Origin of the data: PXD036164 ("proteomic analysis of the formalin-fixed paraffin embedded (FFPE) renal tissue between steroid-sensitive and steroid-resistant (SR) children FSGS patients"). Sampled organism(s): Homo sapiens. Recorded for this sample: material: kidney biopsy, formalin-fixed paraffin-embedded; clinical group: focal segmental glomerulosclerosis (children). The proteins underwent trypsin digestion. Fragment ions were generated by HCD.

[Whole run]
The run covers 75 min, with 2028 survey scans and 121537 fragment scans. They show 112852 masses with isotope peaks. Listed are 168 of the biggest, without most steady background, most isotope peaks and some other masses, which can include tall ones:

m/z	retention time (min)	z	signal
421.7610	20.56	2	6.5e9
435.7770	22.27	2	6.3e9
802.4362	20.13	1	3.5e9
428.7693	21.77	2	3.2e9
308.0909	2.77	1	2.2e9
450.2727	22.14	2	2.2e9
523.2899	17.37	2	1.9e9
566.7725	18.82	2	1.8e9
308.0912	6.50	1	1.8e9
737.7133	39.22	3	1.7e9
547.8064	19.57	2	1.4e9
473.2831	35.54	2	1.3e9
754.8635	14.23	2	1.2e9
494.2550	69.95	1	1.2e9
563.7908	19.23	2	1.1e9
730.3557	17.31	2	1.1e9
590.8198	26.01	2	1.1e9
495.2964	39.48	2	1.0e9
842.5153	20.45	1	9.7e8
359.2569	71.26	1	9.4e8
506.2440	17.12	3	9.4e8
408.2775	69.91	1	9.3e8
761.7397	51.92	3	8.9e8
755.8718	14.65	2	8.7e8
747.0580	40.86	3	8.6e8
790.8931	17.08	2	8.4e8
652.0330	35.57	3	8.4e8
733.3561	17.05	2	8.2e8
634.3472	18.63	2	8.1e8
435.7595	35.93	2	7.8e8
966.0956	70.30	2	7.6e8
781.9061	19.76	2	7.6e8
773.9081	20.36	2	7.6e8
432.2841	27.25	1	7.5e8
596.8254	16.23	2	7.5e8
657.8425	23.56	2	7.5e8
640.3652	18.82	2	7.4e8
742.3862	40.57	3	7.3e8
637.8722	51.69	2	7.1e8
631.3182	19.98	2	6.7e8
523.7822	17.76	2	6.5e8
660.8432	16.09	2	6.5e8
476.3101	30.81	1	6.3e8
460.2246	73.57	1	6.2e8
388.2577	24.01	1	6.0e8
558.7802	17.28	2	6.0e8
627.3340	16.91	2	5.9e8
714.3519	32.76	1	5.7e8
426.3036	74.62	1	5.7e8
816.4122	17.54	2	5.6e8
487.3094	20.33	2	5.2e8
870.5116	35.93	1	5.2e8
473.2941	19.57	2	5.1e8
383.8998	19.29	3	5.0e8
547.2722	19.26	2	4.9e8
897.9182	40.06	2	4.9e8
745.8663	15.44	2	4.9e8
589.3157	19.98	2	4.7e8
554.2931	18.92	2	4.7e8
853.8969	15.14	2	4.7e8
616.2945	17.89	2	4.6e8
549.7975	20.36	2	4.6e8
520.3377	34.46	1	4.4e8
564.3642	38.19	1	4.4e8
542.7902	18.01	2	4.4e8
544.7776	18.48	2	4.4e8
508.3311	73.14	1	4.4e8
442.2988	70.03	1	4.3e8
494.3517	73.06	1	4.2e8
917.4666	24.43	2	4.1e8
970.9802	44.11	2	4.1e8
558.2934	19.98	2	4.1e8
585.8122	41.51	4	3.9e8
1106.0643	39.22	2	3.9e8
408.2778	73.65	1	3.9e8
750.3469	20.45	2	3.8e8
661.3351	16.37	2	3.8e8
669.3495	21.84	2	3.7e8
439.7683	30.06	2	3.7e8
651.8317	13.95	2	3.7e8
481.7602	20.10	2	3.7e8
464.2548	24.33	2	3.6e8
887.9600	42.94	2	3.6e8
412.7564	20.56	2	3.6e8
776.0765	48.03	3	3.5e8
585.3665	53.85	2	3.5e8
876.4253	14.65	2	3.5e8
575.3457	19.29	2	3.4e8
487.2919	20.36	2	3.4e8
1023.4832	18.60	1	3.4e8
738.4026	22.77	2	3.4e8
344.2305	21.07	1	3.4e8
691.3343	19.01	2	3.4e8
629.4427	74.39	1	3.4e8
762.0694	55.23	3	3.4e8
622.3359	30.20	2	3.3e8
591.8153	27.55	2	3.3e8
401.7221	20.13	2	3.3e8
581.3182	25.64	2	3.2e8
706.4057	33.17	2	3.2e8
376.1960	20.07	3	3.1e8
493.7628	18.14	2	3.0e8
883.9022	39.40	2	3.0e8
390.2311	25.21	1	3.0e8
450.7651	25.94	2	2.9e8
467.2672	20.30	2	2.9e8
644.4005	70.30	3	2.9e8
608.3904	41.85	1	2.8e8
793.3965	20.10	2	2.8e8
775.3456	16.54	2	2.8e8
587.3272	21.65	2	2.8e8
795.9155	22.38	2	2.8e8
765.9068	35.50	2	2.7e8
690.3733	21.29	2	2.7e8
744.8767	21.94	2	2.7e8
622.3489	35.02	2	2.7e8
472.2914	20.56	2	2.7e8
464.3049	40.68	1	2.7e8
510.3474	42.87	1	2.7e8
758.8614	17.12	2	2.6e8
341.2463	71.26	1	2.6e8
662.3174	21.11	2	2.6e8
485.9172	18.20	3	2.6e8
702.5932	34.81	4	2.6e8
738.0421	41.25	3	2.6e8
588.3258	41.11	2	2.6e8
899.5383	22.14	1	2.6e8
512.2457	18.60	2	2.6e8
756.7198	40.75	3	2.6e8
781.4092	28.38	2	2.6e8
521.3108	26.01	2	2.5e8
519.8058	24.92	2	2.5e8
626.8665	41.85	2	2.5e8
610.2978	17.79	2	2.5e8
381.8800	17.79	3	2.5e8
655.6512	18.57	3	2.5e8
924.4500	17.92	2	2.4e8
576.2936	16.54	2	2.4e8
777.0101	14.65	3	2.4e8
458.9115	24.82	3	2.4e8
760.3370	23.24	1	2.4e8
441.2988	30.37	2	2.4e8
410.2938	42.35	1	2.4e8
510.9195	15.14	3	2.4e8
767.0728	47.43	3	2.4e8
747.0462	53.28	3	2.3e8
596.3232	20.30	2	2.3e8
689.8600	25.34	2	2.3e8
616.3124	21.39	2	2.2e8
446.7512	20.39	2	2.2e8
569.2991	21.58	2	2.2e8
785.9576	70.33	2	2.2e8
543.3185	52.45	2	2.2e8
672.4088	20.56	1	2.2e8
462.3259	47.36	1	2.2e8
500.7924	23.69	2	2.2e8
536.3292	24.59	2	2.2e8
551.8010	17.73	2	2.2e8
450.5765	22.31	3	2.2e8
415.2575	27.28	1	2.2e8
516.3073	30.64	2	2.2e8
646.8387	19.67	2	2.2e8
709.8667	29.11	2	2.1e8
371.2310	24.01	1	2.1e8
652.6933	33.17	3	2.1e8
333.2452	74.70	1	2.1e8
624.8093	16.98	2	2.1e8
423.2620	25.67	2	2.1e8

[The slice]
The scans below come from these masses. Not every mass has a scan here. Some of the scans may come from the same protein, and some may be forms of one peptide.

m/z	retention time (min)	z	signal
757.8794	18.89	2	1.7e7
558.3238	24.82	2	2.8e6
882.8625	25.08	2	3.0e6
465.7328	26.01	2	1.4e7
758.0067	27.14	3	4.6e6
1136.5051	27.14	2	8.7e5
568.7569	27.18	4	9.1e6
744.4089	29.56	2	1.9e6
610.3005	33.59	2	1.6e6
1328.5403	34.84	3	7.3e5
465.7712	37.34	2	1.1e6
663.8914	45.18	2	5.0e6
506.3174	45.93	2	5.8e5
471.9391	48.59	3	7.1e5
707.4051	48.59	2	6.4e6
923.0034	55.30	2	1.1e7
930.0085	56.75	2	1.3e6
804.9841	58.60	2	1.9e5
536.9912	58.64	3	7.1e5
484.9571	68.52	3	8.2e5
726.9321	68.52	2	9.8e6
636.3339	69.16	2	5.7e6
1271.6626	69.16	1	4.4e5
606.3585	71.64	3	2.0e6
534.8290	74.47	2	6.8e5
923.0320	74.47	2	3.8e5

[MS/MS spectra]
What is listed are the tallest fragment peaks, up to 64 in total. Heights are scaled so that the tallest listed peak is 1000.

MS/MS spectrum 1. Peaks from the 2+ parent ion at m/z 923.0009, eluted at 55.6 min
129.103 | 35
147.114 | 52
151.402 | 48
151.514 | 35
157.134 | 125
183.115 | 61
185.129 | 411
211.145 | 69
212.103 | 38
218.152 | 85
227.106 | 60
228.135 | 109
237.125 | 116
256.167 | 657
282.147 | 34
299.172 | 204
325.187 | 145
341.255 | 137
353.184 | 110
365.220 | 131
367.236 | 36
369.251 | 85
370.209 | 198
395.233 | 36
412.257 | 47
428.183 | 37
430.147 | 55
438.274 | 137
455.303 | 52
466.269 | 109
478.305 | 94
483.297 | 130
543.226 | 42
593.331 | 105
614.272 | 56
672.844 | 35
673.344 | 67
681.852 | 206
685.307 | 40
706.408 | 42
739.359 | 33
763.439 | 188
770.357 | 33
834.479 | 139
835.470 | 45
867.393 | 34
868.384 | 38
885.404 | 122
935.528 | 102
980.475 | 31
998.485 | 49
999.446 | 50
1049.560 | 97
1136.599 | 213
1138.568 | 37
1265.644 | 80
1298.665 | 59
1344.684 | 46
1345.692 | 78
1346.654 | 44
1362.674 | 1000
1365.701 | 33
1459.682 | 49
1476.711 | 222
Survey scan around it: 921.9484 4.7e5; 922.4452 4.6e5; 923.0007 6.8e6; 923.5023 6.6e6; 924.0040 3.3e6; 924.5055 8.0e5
Peptide candidates:
#1 LAALNPESNTAGLDIFAK (prob. 0.99)
From: Chloride intracellular channel protein 1 (CLIC1, O00299)
Peaks accounted for: [(147.114, "y1+"), (218.152, "y2+"), (365.220, "y3+"), (478.305, "y4+"), (593.331, "y5+"), (706.408, "y6+"), (763.439, "y7+"), (834.479, "y8+"), (935.528, "y9+"), (1049.560, "y10+"), (1136.599, "y11+"), (1265.644, "y12+"), (681.852, "y13++"), (185.129, "b2+"), (256.167, "b3+"), (369.251, "b4+"), (483.297, "b5+"), (129.103, "y1-H2O+"), (1344.684, "y13-H2O+"), (672.844, "y13-H2O++"), (673.344, "y13-NH3++"), (466.269, "b5-NH3+"), (157.134, "a2+"), (341.255, "a4+"), (455.303, "a5+"), (212.103, "int NP"), (227.106, "int PE"), (228.135, "int LN"), (299.172, "int ALN"), (325.187, "int LNP"), (370.209, "int AALN"), (428.183, "int NPES")]

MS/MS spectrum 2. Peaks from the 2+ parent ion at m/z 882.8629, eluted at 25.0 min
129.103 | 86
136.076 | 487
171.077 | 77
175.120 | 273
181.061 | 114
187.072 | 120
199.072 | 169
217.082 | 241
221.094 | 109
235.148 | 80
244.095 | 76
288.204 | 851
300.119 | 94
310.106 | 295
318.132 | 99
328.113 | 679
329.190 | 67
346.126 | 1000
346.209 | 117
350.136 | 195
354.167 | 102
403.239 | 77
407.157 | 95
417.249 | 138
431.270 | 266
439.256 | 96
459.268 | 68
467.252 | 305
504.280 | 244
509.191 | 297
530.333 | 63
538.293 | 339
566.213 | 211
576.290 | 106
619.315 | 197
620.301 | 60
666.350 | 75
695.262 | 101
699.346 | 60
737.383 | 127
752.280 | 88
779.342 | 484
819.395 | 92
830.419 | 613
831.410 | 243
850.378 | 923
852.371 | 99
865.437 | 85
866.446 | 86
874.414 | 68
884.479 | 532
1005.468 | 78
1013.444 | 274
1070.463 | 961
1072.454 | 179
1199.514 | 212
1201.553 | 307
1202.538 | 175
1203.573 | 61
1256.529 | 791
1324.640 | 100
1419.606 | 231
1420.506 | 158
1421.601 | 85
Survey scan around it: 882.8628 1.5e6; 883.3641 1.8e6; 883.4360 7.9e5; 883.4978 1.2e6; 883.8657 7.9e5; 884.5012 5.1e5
Peptide candidates:
#1 (fo)-STEYGEGYAC(cam)DTDLR (prob. 0.90)
From: Uromodulin (UMOD, P07911)
Peaks accounted for: [(175.120, "y1+"), (288.204, "y2+"), (504.280, "y4+"), (619.315, "y5+"), (779.342, "y6+"), (850.378, "y7+"), (1013.444, "y8+"), (1070.463, "y9+"), (1199.514, "y10+"), (1256.529, "y11+"), (1419.606, "y12+"), (217.082, "b2+"), (346.126, "b3+"), (509.191, "b4+"), (566.213, "b5+"), (695.262, "b6+"), (752.280, "b7+"), (199.072, "b2-H2O+"), (328.113, "b3-H2O+"), (318.132, "a3+"), (187.072, "int GE"), (221.094, "int YG"), (244.095, "int GEG"), (350.136, "int EYG"), (407.157, "int YGEG"), (136.076, "Imm-Y")]

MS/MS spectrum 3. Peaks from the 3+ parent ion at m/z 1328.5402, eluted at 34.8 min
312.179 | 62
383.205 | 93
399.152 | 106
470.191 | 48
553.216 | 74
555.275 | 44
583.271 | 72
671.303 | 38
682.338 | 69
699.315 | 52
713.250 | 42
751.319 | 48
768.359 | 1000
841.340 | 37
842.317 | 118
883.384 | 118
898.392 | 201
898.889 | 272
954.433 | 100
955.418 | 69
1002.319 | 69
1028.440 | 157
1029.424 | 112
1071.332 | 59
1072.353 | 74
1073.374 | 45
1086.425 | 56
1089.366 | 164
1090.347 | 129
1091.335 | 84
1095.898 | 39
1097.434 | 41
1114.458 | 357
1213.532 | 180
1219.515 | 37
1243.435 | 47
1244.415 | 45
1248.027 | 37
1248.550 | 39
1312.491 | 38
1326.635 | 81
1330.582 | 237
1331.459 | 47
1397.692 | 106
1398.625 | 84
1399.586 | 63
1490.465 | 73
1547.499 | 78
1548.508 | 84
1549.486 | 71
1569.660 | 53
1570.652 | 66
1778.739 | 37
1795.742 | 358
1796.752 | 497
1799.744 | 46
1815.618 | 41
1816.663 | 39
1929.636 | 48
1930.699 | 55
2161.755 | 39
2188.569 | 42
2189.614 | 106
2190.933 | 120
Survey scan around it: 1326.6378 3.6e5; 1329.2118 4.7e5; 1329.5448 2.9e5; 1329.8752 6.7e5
Peptide candidates:
#1 GDGWHC(cam)EC(cam)SPGSC(cam)GPGLDC(cam)VPEGDALVC(cam)ADPC(cam)QAHR (prob. 0.99)
From: Uromodulin (UMOD, P07911)
Peaks accounted for: [(312.179, "y2+"), (671.303, "y5+"), (768.359, "y6+"), (883.384, "y7+"), (954.433, "y8+"), (1114.458, "y9+"), (1213.532, "y10+"), (699.315, "y12++"), (1569.660, "y14+"), (898.392, "y16++"), (1399.586, "y26++"), (553.216, "b5+"), (713.250, "b6+"), (1002.319, "b8+"), (1089.366, "b9+"), (1243.435, "b11+"), (1490.465, "b13+"), (1547.499, "b14+"), (751.319, "y6-NH3+"), (1097.434, "y9-NH3+"), (841.340, "y15-NH3++"), (1778.739, "y16-NH3+"), (1071.332, "b9-H2O+"), (399.152, "int PEGD"), (470.191, "int PEGDA"), (583.271, "int PEGDAL"), (898.889, "y16++ iso1"), (1548.508, "b14+ iso1"), (1570.652, "y14+ iso1")]

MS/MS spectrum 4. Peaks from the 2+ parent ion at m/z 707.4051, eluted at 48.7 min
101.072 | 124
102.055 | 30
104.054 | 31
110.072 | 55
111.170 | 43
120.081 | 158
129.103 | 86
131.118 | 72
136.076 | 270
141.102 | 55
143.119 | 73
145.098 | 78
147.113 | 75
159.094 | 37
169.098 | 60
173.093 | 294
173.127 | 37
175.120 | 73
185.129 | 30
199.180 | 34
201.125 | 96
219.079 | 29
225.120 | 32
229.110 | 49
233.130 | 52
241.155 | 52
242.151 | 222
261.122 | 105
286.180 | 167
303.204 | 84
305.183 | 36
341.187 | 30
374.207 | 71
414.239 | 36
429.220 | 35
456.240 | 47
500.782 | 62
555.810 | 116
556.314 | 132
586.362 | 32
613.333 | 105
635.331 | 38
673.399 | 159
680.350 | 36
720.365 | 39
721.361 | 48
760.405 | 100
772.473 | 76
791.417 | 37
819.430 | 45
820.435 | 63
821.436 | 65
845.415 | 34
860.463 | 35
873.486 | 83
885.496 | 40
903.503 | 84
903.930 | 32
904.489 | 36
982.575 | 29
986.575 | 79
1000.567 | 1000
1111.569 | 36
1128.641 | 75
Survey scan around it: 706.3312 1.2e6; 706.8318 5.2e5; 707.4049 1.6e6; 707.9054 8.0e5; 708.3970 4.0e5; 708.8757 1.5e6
Peptide candidates:
#1 TALQPMVSALNIR (prob. 0.99)
From: Uromodulin (UMOD, P07911)
Peaks accounted for: [(175.120, "y1+"), (586.362, "y5+"), (673.399, "y6+"), (772.473, "y7+"), (903.503, "y8+"), (1000.567, "y9+"), (500.782, "y9++"), (1128.641, "y10+"), (173.093, "b2+"), (286.180, "b3+"), (414.239, "b4+"), (885.496, "y8-H2O+"), (982.575, "y9-H2O+"), (555.810, "y10-H2O++"), (556.314, "y10-NH3++"), (145.098, "a2+"), (185.129, "int AL"), (242.151, "int LQ"), (101.072, "Imm-Q"), (104.054, "Imm-M")]

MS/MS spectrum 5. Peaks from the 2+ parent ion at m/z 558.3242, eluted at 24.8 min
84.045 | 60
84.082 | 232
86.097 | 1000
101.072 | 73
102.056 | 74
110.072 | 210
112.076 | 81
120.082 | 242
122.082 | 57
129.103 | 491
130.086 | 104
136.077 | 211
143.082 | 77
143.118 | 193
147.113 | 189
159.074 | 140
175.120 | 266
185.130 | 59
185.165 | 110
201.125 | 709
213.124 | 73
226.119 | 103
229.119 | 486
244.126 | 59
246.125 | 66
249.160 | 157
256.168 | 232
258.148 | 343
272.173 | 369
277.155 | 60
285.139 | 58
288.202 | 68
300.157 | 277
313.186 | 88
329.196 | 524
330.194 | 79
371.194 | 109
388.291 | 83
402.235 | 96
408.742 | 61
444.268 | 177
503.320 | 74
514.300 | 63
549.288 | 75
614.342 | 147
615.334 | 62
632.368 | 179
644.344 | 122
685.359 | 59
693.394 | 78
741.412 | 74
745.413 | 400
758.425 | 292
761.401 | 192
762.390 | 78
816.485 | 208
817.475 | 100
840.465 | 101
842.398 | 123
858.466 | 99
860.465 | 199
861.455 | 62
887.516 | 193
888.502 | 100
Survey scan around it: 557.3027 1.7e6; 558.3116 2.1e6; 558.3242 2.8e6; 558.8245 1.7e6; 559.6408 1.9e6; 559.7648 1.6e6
Peptide candidates:
#1 AALVEEKLDK (prob. 0.99)
From: Periplakin (PPL, O60437)
Peaks accounted for: [(147.113, "y1+"), (503.320, "y4+"), (632.368, "y5+"), (761.401, "y6+"), (860.465, "y7+"), (143.082, "b2+"), (256.168, "b3+"), (741.412, "b7+"), (129.103, "y1-H2O+"), (130.086, "y1-NH3+"), (244.126, "y2-H2O+"), (614.342, "y5-H2O+"), (615.334, "y5-NH3+"), (84.045, "Imm-E-H2O"), (84.082, "Imm-K-NH3"), (86.097, "Imm-L/I"), (102.056, "Imm-E")]

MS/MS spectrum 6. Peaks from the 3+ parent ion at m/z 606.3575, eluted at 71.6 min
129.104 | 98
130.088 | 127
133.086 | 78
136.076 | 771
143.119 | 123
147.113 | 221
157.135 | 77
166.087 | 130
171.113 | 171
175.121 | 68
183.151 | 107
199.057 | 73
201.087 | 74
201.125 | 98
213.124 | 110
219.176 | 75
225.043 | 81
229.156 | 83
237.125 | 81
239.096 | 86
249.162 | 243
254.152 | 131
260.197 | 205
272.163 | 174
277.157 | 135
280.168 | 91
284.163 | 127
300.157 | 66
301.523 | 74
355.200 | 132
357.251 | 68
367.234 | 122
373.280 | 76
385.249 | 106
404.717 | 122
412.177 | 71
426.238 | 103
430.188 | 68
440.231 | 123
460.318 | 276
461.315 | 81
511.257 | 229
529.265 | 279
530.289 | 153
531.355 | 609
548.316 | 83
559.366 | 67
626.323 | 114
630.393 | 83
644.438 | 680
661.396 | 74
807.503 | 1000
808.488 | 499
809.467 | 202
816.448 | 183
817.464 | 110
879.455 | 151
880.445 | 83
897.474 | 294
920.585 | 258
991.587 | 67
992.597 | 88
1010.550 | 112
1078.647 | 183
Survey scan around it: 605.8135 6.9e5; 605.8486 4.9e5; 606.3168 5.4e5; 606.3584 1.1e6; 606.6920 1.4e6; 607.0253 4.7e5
Peptide candidates:
#1 VAEQTPLSALYLASLIK (prob. 0.99)
From: Aldehyde dehydrogenase X, mitochondrial (ALDH1B1, P30837)
Peaks accounted for: [(147.113, "y1+"), (260.197, "y2+"), (373.280, "y3+"), (460.318, "y4+"), (531.355, "y5+"), (644.438, "y6+"), (807.503, "y7+"), (920.585, "y8+"), (1078.647, "y10+"), (171.113, "b2+"), (300.157, "b3+"), (529.265, "b5+"), (626.323, "b6+"), (897.474, "b9+"), (1010.550, "b10+"), (129.104, "y1-H2O+"), (130.088, "y1-NH3+"), (511.257, "b5-H2O+"), (879.455, "b9-H2O+"), (880.445, "b9-NH3+"), (143.119, "a2+"), (272.163, "a3+"), (201.087, "int AE"), (201.125, "int LS"), (249.162, "int LY-CO"), (277.157, "int LY"), (385.249, "int LSAL"), (136.076, "Imm-Y")]

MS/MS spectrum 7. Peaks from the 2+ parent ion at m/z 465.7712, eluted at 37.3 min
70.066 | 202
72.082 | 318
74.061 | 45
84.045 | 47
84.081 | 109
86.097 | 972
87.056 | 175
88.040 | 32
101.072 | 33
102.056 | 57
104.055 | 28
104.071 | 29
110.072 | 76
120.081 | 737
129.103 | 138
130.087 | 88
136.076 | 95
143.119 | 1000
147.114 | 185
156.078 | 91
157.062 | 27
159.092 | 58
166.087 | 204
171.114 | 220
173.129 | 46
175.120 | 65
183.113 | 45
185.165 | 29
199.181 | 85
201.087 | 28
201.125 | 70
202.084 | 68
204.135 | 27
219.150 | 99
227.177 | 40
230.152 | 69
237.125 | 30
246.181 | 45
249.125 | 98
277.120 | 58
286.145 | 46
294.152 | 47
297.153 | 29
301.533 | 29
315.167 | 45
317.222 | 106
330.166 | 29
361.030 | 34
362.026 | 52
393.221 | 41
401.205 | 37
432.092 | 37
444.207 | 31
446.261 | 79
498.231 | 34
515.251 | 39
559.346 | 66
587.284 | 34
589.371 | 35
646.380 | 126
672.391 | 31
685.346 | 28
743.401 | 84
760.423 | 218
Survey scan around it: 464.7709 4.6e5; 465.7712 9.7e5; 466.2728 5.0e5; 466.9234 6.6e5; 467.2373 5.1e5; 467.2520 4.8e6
Peptide candidates:
#1 GLNSLEAVK (prob. 0.99)
From: Tropomyosin alpha-4 chain (TPM4, P67936)
Peaks accounted for: [(147.114, "y1+"), (246.181, "y2+"), (317.222, "y3+"), (446.261, "y4+"), (559.346, "y5+"), (646.380, "y6+"), (760.423, "y7+"), (171.114, "b2+"), (685.346, "b7+"), (129.103, "y1-H2O+"), (130.087, "y1-NH3+"), (743.401, "y7-NH3+"), (143.119, "a2+"), (173.129, "int SL-CO"), (183.113, "int SL-H2O"), (201.087, "int EA"), (201.125, "int SL"), (202.084, "int NS"), (315.167, "int LNS"), (330.166, "int SLE"), (401.205, "int SLEA"), (72.082, "Imm-V"), (84.045, "Imm-E-H2O"), (84.081, "Imm-K-NH3"), (86.097, "Imm-L/I"), (87.056, "Imm-N"), (102.056, "Imm-E")]

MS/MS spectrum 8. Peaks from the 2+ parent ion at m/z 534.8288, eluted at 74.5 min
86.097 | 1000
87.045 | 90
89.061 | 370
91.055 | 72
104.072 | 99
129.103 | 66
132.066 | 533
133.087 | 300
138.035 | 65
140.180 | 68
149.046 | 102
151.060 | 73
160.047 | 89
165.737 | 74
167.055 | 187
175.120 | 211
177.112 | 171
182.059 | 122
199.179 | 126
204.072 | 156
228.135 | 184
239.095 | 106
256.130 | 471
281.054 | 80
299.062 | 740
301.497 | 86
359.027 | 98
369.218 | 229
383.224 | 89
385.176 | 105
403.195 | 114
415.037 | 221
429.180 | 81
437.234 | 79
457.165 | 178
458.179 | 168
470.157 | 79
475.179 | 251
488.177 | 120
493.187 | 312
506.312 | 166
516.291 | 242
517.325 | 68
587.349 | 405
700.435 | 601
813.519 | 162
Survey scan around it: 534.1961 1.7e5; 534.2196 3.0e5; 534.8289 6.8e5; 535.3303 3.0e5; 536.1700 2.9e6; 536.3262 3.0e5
Peptide candidates:
#1 TGPLLIE(cam)LR (prob. 0.55)
#2 anything else (prob. 0.45)
From: Calpain-7 (CAPN7, Q9Y6W3), if the peptide is right
Peaks accounted for: [(175.120, "y1+"), (587.349, "y4+"), (700.435, "y5+"), (813.519, "y6+"), (256.130, "b3+"), (369.218, "b4+"), (228.135, "a3+"), (86.097, "Imm-L/I")]

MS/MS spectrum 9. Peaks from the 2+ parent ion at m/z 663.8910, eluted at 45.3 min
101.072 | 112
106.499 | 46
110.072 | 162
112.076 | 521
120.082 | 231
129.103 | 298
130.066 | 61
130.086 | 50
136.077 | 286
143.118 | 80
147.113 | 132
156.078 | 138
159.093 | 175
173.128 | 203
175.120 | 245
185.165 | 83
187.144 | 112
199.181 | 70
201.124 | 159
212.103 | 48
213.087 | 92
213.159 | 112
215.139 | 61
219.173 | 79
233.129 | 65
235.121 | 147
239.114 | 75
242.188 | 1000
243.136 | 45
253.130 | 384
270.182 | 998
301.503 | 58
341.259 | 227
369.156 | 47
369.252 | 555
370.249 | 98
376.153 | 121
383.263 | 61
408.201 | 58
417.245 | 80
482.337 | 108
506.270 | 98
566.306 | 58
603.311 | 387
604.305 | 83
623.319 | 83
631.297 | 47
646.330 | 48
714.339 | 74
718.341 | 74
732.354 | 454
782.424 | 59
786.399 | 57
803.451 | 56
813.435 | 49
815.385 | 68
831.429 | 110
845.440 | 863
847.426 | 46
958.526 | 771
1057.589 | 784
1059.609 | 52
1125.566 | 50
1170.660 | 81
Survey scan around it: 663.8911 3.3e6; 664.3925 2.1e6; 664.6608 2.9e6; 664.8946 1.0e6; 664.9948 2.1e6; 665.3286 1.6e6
Peptide candidates:
#1 K(fo)LVILEGELER (prob. 0.90)
From: Tropomyosin alpha-4 chain (TPM4, P67936) (or a close relative)
Peaks accounted for: [(175.120, "y1+"), (417.245, "y3+"), (603.311, "y5+"), (732.354, "y6+"), (845.440, "y7+"), (958.526, "y8+"), (1057.589, "y9+"), (1170.660, "y10+"), (270.182, "b2+"), (369.252, "b3+"), (482.337, "b4+"), (714.339, "y6-H2O+"), (129.103, "a1+"), (242.188, "a2+"), (341.259, "a3+"), (185.165, "int LV-CO"), (213.159, "int LV"), (215.139, "int LE-CO"), (243.136, "int LE")]

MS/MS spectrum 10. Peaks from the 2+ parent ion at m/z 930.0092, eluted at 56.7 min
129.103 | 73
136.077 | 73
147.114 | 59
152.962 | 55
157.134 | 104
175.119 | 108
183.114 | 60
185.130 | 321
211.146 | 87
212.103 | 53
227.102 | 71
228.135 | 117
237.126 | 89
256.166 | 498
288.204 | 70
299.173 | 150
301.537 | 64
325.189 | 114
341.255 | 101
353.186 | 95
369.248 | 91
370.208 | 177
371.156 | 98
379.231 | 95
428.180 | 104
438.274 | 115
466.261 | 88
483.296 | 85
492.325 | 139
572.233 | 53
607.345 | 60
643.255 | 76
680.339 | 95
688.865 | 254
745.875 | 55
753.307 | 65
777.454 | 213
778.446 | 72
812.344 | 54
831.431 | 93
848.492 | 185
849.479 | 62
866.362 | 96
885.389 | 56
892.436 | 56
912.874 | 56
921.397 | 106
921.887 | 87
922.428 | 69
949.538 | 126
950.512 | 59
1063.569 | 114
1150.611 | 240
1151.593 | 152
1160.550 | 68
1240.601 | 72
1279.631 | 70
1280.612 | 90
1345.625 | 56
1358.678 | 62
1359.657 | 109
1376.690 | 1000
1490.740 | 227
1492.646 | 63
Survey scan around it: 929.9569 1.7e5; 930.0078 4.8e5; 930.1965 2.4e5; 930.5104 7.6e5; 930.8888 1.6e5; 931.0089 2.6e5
Peptide candidates: unknown

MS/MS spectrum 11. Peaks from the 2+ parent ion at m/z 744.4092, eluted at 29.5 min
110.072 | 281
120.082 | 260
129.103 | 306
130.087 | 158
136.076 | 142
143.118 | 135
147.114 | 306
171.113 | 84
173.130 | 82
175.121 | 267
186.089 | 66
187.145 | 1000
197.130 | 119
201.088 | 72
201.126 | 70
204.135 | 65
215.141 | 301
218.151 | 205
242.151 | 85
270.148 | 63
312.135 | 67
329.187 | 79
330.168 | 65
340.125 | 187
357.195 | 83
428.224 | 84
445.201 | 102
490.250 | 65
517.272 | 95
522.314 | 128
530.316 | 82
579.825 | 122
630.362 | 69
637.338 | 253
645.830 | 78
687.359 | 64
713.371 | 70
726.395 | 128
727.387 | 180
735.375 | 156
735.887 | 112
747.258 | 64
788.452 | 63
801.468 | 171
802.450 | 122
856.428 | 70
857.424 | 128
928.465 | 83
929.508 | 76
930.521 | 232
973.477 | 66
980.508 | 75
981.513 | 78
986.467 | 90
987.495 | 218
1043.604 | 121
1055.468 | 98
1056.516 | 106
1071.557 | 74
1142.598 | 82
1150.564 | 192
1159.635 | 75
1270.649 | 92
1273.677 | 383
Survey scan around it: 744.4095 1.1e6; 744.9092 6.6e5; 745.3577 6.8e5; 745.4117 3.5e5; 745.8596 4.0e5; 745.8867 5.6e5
Peptide candidates:
#1 TIDDLEEK(me)LAQAK (prob. 0.55)
#2 TIDDLE(me)EKLAQAK (prob. 0.15)
#3 TIDDLEE(me)KLAQAK (prob. 0.15)
From: Tropomyosin alpha-4 chain (TPM4, P67936)
Peaks accounted for (top candidate): [(147.114, "y1+"), (218.151, "y2+"), (801.468, "y7+"), (930.521, "y8+"), (1043.604, "y9+"), (522.314, "y9++"), (579.825, "y10++"), (1273.677, "y11+"), (637.338, "y11++"), (215.141, "b2+"), (330.168, "b3+"), (445.201, "b4+"), (1071.557, "b9+"), (1142.598, "b10+"), (1270.649, "b11+"), (129.103, "y1-H2O+"), (130.087, "y1-NH3+"), (201.126, "y2-NH3+"), (329.187, "y3-NH3+"), (197.130, "b2-H2O+"), (187.145, "a2+"), (735.887, "precursor-NH3++")]

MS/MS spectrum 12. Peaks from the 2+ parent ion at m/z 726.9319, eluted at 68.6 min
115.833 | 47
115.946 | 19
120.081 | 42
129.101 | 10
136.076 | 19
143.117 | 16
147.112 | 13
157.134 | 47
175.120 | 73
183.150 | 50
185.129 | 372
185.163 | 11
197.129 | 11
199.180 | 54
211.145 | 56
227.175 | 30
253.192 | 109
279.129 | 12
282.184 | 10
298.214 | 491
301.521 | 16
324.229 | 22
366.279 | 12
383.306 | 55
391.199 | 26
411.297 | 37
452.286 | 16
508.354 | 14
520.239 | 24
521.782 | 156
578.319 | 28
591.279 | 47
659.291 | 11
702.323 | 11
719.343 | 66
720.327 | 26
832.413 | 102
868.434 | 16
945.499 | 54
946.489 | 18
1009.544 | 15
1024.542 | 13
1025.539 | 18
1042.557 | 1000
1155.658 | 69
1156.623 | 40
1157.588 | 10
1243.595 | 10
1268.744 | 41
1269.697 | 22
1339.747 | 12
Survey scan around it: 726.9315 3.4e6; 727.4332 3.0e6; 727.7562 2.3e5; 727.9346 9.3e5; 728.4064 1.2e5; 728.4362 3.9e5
Peptide candidates:
#1 IALLPLLQAETDR (prob. 0.99)
From: NADH dehydrogenase [ubiquinone] 1 alpha subcomplex subunit 13 (NDUFA13, Q9P0J0)
Peaks accounted for: [(175.120, "y1+"), (391.199, "y3+"), (520.239, "y4+"), (591.279, "y5+"), (719.343, "y6+"), (832.413, "y7+"), (945.499, "y8+"), (1042.557, "y9+"), (521.782, "y9++"), (1155.658, "y10+"), (578.319, "y10++"), (1268.744, "y11+"), (1339.747, "y12+"), (185.129, "b2+"), (298.214, "b3+"), (411.297, "b4+"), (508.354, "b5+"), (1024.542, "y9-H2O+"), (1025.539, "y9-NH3+"), (157.134, "a2+"), (383.306, "a4+"), (183.150, "int LP-CO"), (199.180, "int LL-CO"), (211.145, "int LP"), (227.175, "int LL"), (324.229, "int LLP"), (452.286, "int PLLQ")]

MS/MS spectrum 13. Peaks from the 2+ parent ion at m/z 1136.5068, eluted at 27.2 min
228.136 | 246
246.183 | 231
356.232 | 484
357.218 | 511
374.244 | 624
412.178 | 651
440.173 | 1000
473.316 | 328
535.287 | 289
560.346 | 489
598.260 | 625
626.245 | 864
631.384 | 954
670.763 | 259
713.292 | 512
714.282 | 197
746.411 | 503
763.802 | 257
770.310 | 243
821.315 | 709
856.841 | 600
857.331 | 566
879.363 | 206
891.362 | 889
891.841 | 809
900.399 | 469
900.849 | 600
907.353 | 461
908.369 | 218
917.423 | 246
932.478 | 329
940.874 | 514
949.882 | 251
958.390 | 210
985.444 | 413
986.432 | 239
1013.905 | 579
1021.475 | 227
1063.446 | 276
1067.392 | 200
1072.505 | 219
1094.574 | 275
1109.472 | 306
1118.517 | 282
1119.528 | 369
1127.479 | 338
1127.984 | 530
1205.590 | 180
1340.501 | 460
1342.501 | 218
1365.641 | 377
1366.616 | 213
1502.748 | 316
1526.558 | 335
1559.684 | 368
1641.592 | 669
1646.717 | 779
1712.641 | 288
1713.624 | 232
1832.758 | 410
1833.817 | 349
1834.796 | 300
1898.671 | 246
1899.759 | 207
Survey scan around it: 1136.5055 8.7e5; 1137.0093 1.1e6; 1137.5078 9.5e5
Peptide candidates:
#1 AC(cam)AHWSGHC(cam)C(cam)LWDASVQVK (prob. 0.99)
From: Uromodulin (UMOD, P07911)
Peaks accounted for: [(246.183, "y2+"), (374.244, "y3+"), (473.316, "y4+"), (560.346, "y5+"), (631.384, "y6+"), (746.411, "y7+"), (932.478, "y8+"), (1205.590, "y10+"), (1365.641, "y11+"), (1559.684, "y13+"), (1646.717, "y14+"), (985.444, "y16++"), (440.173, "b4+"), (626.245, "b5+"), (713.292, "b6+"), (770.310, "b7+"), (907.353, "b8+"), (1067.392, "b9+"), (1340.501, "b11+"), (670.763, "b11++"), (1526.558, "b12+"), (763.802, "b12++"), (1641.592, "b13+"), (821.315, "b13++"), (1712.641, "b14+"), (856.841, "b14++"), (949.882, "b16++"), (1013.905, "b17++"), (1063.446, "b18++"), (356.232, "y3-H2O+"), (357.218, "y3-NH3+"), (940.874, "b16-H2O++"), (412.178, "a4+"), (598.260, "a5+"), (1127.479, "precursor-H2O++"), (1127.984, "precursor-NH3++"), (228.136, "int VQ")]

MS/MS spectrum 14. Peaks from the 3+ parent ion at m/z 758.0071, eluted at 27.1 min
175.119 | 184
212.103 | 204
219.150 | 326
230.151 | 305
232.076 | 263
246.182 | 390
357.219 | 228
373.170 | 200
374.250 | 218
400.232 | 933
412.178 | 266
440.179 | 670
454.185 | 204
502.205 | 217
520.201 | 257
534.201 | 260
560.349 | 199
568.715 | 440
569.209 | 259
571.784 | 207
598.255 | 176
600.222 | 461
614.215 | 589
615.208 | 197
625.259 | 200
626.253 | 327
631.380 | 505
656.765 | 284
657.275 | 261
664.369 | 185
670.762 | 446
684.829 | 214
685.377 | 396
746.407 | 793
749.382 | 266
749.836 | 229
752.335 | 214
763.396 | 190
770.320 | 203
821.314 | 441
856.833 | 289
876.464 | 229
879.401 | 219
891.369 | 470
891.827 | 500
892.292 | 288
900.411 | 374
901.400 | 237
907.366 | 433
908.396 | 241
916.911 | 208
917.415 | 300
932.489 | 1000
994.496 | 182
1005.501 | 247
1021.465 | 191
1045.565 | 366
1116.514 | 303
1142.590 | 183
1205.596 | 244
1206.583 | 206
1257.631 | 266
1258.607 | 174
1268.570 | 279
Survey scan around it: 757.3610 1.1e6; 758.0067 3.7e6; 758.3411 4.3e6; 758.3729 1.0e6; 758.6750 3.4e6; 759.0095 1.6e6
The same neutral mass as scan 13, at another charge and at about the same time. Shared peaks include scan 13's b13++, b14++, y2+, y5+, y6+, y7+, y8+ and y10+.
Peptide candidates:
#1 AC(cam)AHWSGHC(cam)C(cam)LWDASVQVK (prob. 0.99)
From: Uromodulin (UMOD, P07911)
Peaks accounted for: [(246.182, "y2+"), (560.349, "y5+"), (631.380, "y6+"), (746.407, "y7+"), (932.489, "y8+"), (1045.565, "y9+"), (1205.596, "y10+"), (916.911, "y15++"), (232.076, "b2+"), (440.179, "b4+"), (626.253, "b5+"), (907.366, "b8+"), (454.185, "b8++"), (534.201, "b9++"), (614.215, "b10++"), (670.762, "b11++"), (821.314, "b13++"), (856.833, "b14++"), (357.219, "y3-NH3+"), (908.396, "y15-NH3++"), (412.178, "a4+"), (598.255, "a5+"), (752.335, "precursor-NH3+++"), (373.170, "int DASV"), (917.415, "y15++ iso1")]

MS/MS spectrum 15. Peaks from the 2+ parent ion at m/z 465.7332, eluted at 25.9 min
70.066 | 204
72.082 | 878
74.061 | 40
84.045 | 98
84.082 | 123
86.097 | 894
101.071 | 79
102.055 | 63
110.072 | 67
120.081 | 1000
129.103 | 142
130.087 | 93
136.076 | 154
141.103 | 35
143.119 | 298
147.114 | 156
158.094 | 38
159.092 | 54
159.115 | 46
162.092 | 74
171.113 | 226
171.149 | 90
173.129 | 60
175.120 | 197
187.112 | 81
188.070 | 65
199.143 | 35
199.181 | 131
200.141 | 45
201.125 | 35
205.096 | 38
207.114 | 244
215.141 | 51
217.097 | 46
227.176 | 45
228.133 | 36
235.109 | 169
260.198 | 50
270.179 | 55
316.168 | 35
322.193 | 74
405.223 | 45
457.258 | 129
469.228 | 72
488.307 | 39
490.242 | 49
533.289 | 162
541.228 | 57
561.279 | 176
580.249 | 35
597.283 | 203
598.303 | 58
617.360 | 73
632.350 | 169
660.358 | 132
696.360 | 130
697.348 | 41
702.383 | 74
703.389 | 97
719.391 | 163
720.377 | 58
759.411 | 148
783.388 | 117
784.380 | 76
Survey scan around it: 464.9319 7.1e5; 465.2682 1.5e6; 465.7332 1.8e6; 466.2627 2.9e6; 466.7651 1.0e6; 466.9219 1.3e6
Peptide candidates:
#1 FSVQM(ox)FR (prob. 0.99)
From: Uromodulin (UMOD, P07911)
Peaks accounted for: [(175.120, "y1+"), (322.193, "y2+"), (469.228, "y3+"), (597.283, "y4+"), (696.360, "y5+"), (783.388, "y6+"), (235.109, "b2+"), (158.094, "y1-NH3+"), (533.289, "y4-CH4SO+"), (580.249, "y4-NH3+"), (719.391, "y6-CH4SO+"), (217.097, "b2-H2O+"), (316.168, "b3-H2O+"), (207.114, "a2+"), (72.082, "Imm-V"), (84.045, "Imm-Q-NH3"), (101.071, "Imm-Q"), (120.081, "Imm-F")]

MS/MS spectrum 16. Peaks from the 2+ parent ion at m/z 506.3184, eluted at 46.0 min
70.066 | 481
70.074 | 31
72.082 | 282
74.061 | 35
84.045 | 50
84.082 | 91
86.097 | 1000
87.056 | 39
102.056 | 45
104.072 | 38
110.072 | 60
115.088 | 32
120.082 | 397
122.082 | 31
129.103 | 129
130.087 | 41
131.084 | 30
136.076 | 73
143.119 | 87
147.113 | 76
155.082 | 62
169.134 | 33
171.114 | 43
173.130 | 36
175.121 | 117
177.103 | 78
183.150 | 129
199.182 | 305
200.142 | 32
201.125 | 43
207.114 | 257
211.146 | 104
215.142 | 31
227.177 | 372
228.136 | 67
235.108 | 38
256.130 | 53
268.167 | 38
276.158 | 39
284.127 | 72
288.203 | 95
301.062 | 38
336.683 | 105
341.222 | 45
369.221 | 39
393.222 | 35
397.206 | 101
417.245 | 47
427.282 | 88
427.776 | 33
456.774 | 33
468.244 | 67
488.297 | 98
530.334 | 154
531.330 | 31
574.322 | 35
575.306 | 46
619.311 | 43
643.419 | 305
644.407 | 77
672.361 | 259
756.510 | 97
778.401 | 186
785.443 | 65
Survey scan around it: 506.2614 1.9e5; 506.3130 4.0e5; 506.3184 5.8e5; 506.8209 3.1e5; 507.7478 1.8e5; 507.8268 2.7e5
Peptide candidates:
#1 TGPLLIELR (prob. 0.99)
From: Calpain-7 (CAPN7, Q9Y6W3)
Peaks accounted for: [(175.121, "y1+"), (288.203, "y2+"), (417.245, "y3+"), (530.334, "y4+"), (643.419, "y5+"), (756.510, "y6+"), (427.282, "y7++"), (256.130, "b3+"), (369.221, "b4+"), (74.061, "a1+"), (131.084, "a2+"), (228.136, "a3+"), (341.222, "a4+"), (268.167, "int GPL"), (70.066, "Imm-P"), (84.045, "Imm-E-H2O"), (86.097, "Imm-L/I"), (102.056, "Imm-E")]

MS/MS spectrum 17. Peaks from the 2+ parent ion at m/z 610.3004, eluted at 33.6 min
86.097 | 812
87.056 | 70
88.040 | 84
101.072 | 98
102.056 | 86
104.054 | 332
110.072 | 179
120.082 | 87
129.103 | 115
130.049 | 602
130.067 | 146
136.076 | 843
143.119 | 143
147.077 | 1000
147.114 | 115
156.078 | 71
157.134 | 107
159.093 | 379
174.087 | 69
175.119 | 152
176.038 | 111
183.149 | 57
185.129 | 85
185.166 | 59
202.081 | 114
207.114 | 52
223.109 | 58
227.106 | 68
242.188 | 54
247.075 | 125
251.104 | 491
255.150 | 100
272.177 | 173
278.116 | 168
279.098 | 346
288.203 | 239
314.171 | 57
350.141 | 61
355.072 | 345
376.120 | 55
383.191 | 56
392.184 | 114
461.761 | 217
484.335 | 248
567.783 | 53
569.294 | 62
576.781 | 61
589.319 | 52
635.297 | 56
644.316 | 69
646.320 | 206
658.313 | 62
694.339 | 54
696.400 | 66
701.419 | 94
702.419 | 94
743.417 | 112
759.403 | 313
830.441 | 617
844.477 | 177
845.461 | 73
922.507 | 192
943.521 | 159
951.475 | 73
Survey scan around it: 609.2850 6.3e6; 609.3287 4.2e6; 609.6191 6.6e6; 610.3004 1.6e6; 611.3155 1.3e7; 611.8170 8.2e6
Peptide candidates:
#1 (fo)-M(ox)AETC(cam)VPVLR (prob. 0.55)
#2 anything else (prob. 0.45)
From: Uromodulin (UMOD, P07911), if the peptide is right
Peaks accounted for: [(175.119, "y1+"), (288.203, "y2+"), (743.417, "y6+"), (844.477, "y7+"), (176.038, "b1+"), (247.075, "b2+"), (376.120, "b3+"), (86.097, "Imm-L/I"), (102.056, "Imm-E"), (104.054, "Imm-M")]

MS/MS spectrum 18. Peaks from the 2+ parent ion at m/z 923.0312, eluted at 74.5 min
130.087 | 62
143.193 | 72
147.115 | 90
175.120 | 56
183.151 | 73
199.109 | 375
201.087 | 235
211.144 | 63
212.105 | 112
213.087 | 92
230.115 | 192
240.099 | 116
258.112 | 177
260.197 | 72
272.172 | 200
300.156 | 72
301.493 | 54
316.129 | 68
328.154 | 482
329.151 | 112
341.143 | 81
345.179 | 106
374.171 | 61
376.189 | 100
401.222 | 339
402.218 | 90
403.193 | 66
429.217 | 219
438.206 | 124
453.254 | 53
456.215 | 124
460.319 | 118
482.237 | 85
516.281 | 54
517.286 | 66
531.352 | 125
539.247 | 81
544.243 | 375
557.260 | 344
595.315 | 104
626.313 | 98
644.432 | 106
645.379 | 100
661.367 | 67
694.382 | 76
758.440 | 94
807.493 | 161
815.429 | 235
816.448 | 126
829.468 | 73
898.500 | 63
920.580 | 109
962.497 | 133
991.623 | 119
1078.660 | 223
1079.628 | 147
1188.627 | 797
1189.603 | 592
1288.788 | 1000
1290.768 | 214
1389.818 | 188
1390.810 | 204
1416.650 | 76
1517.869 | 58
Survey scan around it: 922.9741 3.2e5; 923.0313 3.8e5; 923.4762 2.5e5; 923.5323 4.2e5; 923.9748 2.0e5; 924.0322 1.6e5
Against scan 6, the neutral mass is about 28.00 Da heavier. Recurring here: scan 6's y1+, y2+, y4+, y5+, y6+, y7+, y8+ and y10+. Moved by the same mass: scan 6's b2+ to 199.109, b3+ to 328.154, b5+ to 557.260.
Peptide candidates:
#1 (fo)-VAEQTPLSALYLASLIK (prob. 0.85)
#2 anything else (prob. 0.15)
From: Aldehyde dehydrogenase X, mitochondrial (ALDH1B1, P30837)
Peaks accounted for: [(147.115, "y1+"), (260.197, "y2+"), (460.319, "y4+"), (531.352, "y5+"), (644.432, "y6+"), (807.493, "y7+"), (920.580, "y8+"), (991.623, "y9+"), (1078.660, "y10+"), (1288.788, "y12+"), (1389.818, "y13+"), (1517.869, "y14+"), (199.109, "b2+"), (328.154, "b3+"), (456.215, "b4+"), (557.260, "b5+"), (130.087, "y1-NH3+"), (438.206, "b4-H2O+"), (539.247, "b5-H2O+"), (300.156, "a3+"), (1390.810, "y13+ iso1")]

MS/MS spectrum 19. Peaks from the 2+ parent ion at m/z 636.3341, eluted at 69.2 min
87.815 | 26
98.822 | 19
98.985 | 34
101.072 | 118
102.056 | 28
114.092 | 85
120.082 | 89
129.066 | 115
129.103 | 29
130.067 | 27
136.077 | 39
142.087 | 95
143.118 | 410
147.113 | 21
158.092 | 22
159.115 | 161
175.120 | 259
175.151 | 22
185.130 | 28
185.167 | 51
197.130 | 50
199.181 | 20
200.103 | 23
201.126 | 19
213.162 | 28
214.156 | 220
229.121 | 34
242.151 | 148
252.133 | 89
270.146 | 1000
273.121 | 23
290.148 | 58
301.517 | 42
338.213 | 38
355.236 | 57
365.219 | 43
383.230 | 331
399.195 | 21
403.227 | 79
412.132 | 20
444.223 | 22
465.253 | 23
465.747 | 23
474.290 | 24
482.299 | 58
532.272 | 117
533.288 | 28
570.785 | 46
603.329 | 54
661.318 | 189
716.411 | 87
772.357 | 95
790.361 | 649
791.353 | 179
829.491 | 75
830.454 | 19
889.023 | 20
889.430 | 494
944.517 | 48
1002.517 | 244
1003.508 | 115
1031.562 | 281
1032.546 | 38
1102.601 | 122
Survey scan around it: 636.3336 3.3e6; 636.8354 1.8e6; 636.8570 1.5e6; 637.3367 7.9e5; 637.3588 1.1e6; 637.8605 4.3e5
Peptide candidates:
#1 (fo)-IQLVEEELDR (prob. 0.85)
#2 anything else (prob. 0.15)
From: Tropomyosin alpha-4 chain (TPM4, P67936) (or a close relative)
Peaks accounted for: [(175.120, "y1+"), (290.148, "y2+"), (403.227, "y3+"), (532.272, "y4+"), (661.318, "y5+"), (790.361, "y6+"), (889.430, "y7+"), (1002.517, "y8+"), (142.087, "b1+"), (270.146, "b2+"), (383.230, "b3+"), (482.299, "b4+"), (158.092, "y1-NH3+"), (273.121, "y2-NH3+"), (772.357, "y6-H2O+"), (252.133, "b2-H2O+"), (365.219, "b3-H2O+"), (114.092, "a1+"), (242.151, "a2+"), (355.236, "a3+"), (185.167, "int LV-CO"), (201.126, "int VE-CO"), (213.162, "int LV"), (229.121, "int VE"), (101.072, "Imm-Q"), (102.056, "Imm-E")]

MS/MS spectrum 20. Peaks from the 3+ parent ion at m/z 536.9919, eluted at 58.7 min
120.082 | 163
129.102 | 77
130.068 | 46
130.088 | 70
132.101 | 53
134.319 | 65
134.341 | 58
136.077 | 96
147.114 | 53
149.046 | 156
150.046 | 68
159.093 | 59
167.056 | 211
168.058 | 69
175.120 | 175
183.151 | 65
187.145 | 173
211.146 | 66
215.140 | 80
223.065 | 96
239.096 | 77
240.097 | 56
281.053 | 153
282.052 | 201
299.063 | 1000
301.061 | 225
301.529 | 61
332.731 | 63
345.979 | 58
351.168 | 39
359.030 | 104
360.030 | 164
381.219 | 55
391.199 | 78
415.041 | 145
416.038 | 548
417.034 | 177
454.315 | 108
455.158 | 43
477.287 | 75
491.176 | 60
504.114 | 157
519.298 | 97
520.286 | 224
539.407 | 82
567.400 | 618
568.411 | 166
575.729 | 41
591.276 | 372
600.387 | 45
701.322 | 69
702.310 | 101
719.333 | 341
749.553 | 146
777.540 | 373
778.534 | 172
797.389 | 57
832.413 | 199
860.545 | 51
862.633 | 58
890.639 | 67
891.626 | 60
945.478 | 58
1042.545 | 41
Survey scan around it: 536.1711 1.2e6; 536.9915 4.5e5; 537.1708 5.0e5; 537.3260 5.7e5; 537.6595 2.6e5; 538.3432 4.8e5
Compared with scan 12, the neutral mass is about 156.10 Da heavier. Shared peaks include that scan's y1+, y3+, y5+, y6+, y7+ and y9+. Shifted by that mass: that scan's b3+ to 454.315 (b4+ here), b4+ to 567.400 (b5+ here).
Peptide candidates:
#1 RIALLPLLQAETDR (prob. 0.99)
From: NADH dehydrogenase [ubiquinone] 1 alpha subcomplex subunit 13 (NDUFA13, Q9P0J0)
Peaks accounted for: [(175.120, "y1+"), (391.199, "y3+"), (591.276, "y5+"), (719.333, "y6+"), (832.413, "y7+"), (1042.545, "y9+"), (454.315, "b4+"), (567.400, "b5+"), (332.731, "b6++"), (777.540, "b7+"), (701.322, "y6-H2O+"), (702.310, "y6-NH3+"), (351.168, "y6-H2O++"), (539.407, "a5+")]

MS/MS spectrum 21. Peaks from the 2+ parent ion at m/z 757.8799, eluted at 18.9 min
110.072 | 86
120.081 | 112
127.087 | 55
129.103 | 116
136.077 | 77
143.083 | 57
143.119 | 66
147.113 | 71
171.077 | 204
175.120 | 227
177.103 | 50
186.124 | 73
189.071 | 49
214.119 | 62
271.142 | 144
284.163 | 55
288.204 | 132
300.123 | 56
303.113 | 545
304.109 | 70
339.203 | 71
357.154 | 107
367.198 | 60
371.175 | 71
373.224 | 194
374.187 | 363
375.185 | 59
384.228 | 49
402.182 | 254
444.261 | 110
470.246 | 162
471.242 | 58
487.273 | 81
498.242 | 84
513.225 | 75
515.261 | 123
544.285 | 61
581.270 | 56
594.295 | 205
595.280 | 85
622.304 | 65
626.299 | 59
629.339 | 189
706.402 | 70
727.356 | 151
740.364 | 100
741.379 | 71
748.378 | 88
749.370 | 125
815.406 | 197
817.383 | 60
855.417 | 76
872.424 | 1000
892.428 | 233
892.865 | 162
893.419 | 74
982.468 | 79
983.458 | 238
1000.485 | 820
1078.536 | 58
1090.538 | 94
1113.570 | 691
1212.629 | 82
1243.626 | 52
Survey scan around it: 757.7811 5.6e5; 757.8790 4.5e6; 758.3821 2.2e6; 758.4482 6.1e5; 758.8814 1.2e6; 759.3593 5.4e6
Peptide candidates: unidentified

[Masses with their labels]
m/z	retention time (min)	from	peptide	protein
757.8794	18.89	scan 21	unassigned	-
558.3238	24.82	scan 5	AALVEEKLDK	PPL
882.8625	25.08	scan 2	(fo)-STEYGEGYAC(cam)DTDLR	UMOD
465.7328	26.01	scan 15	FSVQM(ox)FR	UMOD
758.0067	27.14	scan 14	AC(cam)AHWSGHC(cam)C(cam)LWDASVQVK	UMOD
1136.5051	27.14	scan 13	AC(cam)AHWSGHC(cam)C(cam)LWDASVQVK	UMOD
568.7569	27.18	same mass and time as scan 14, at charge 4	AC(cam)AHWSGHC(cam)C(cam)LWDASVQVK	UMOD
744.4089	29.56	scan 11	TIDDLEEK(me)LAQAK (site uncertain)	TPM4
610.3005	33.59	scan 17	(fo)-M(ox)AETC(cam)VPVLR (uncertain)	UMOD, if the peptide is right
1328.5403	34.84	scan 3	GDGWHC(cam)EC(cam)SPGSC(cam)GPGLDC(cam)VPEGDALVC(cam)ADPC(cam)QAHR	UMOD
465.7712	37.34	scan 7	GLNSLEAVK	TPM4
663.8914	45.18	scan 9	K(fo)LVILEGELER	TPM4 (or a close relative)
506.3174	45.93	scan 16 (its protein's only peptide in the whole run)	TGPLLIELR	CAPN7 (rests on one peptide)
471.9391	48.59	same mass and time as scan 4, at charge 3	TALQPMVSALNIR	UMOD
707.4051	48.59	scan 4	TALQPMVSALNIR	UMOD
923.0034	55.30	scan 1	LAALNPESNTAGLDIFAK	CLIC1
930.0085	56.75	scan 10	unassigned	-
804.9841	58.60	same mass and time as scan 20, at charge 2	RIALLPLLQAETDR	NDUFA13
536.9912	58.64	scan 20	RIALLPLLQAETDR	NDUFA13
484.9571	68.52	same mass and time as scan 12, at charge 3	IALLPLLQAETDR	NDUFA13
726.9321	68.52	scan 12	IALLPLLQAETDR	NDUFA13
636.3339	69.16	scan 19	(fo)-IQLVEEELDR	TPM4 (or a close relative)
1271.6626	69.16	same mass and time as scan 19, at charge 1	(fo)-IQLVEEELDR	TPM4 (or a close relative)
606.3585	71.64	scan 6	VAEQTPLSALYLASLIK	ALDH1B1
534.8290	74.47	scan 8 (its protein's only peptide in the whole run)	TGPLLIE(cam)LR (uncertain)	CAPN7, if the peptide is right (rests on one peptide)
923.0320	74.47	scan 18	(fo)-VAEQTPLSALYLASLIK	ALDH1B1

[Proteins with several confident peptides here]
- Scans 2, 3, 4, 13, 14 and 15: 5 peptides of Uromodulin (UMOD, P07911). These scans cover residues 143-178, 186-200, 247-265, 437-449 and 548-554 of its 640 residues. Scan 17 may belong here too.
- Scans 7, 9, 11 and 19: 4 peptides of Tropomyosin alpha-4 chain (TPM4, P67936). These scans cover residues 3-11, 56-65, 132-142 and 216-228 of its 248 residues. 2 of the peptides could also come from a close relative.
- Scans 12 and 20: 2 peptides of NADH dehydrogenase [ubiquinone] 1 alpha subcomplex subunit 13 (NDUFA13, Q9P0J0). These scans cover residues 68-81 of its 144 residues.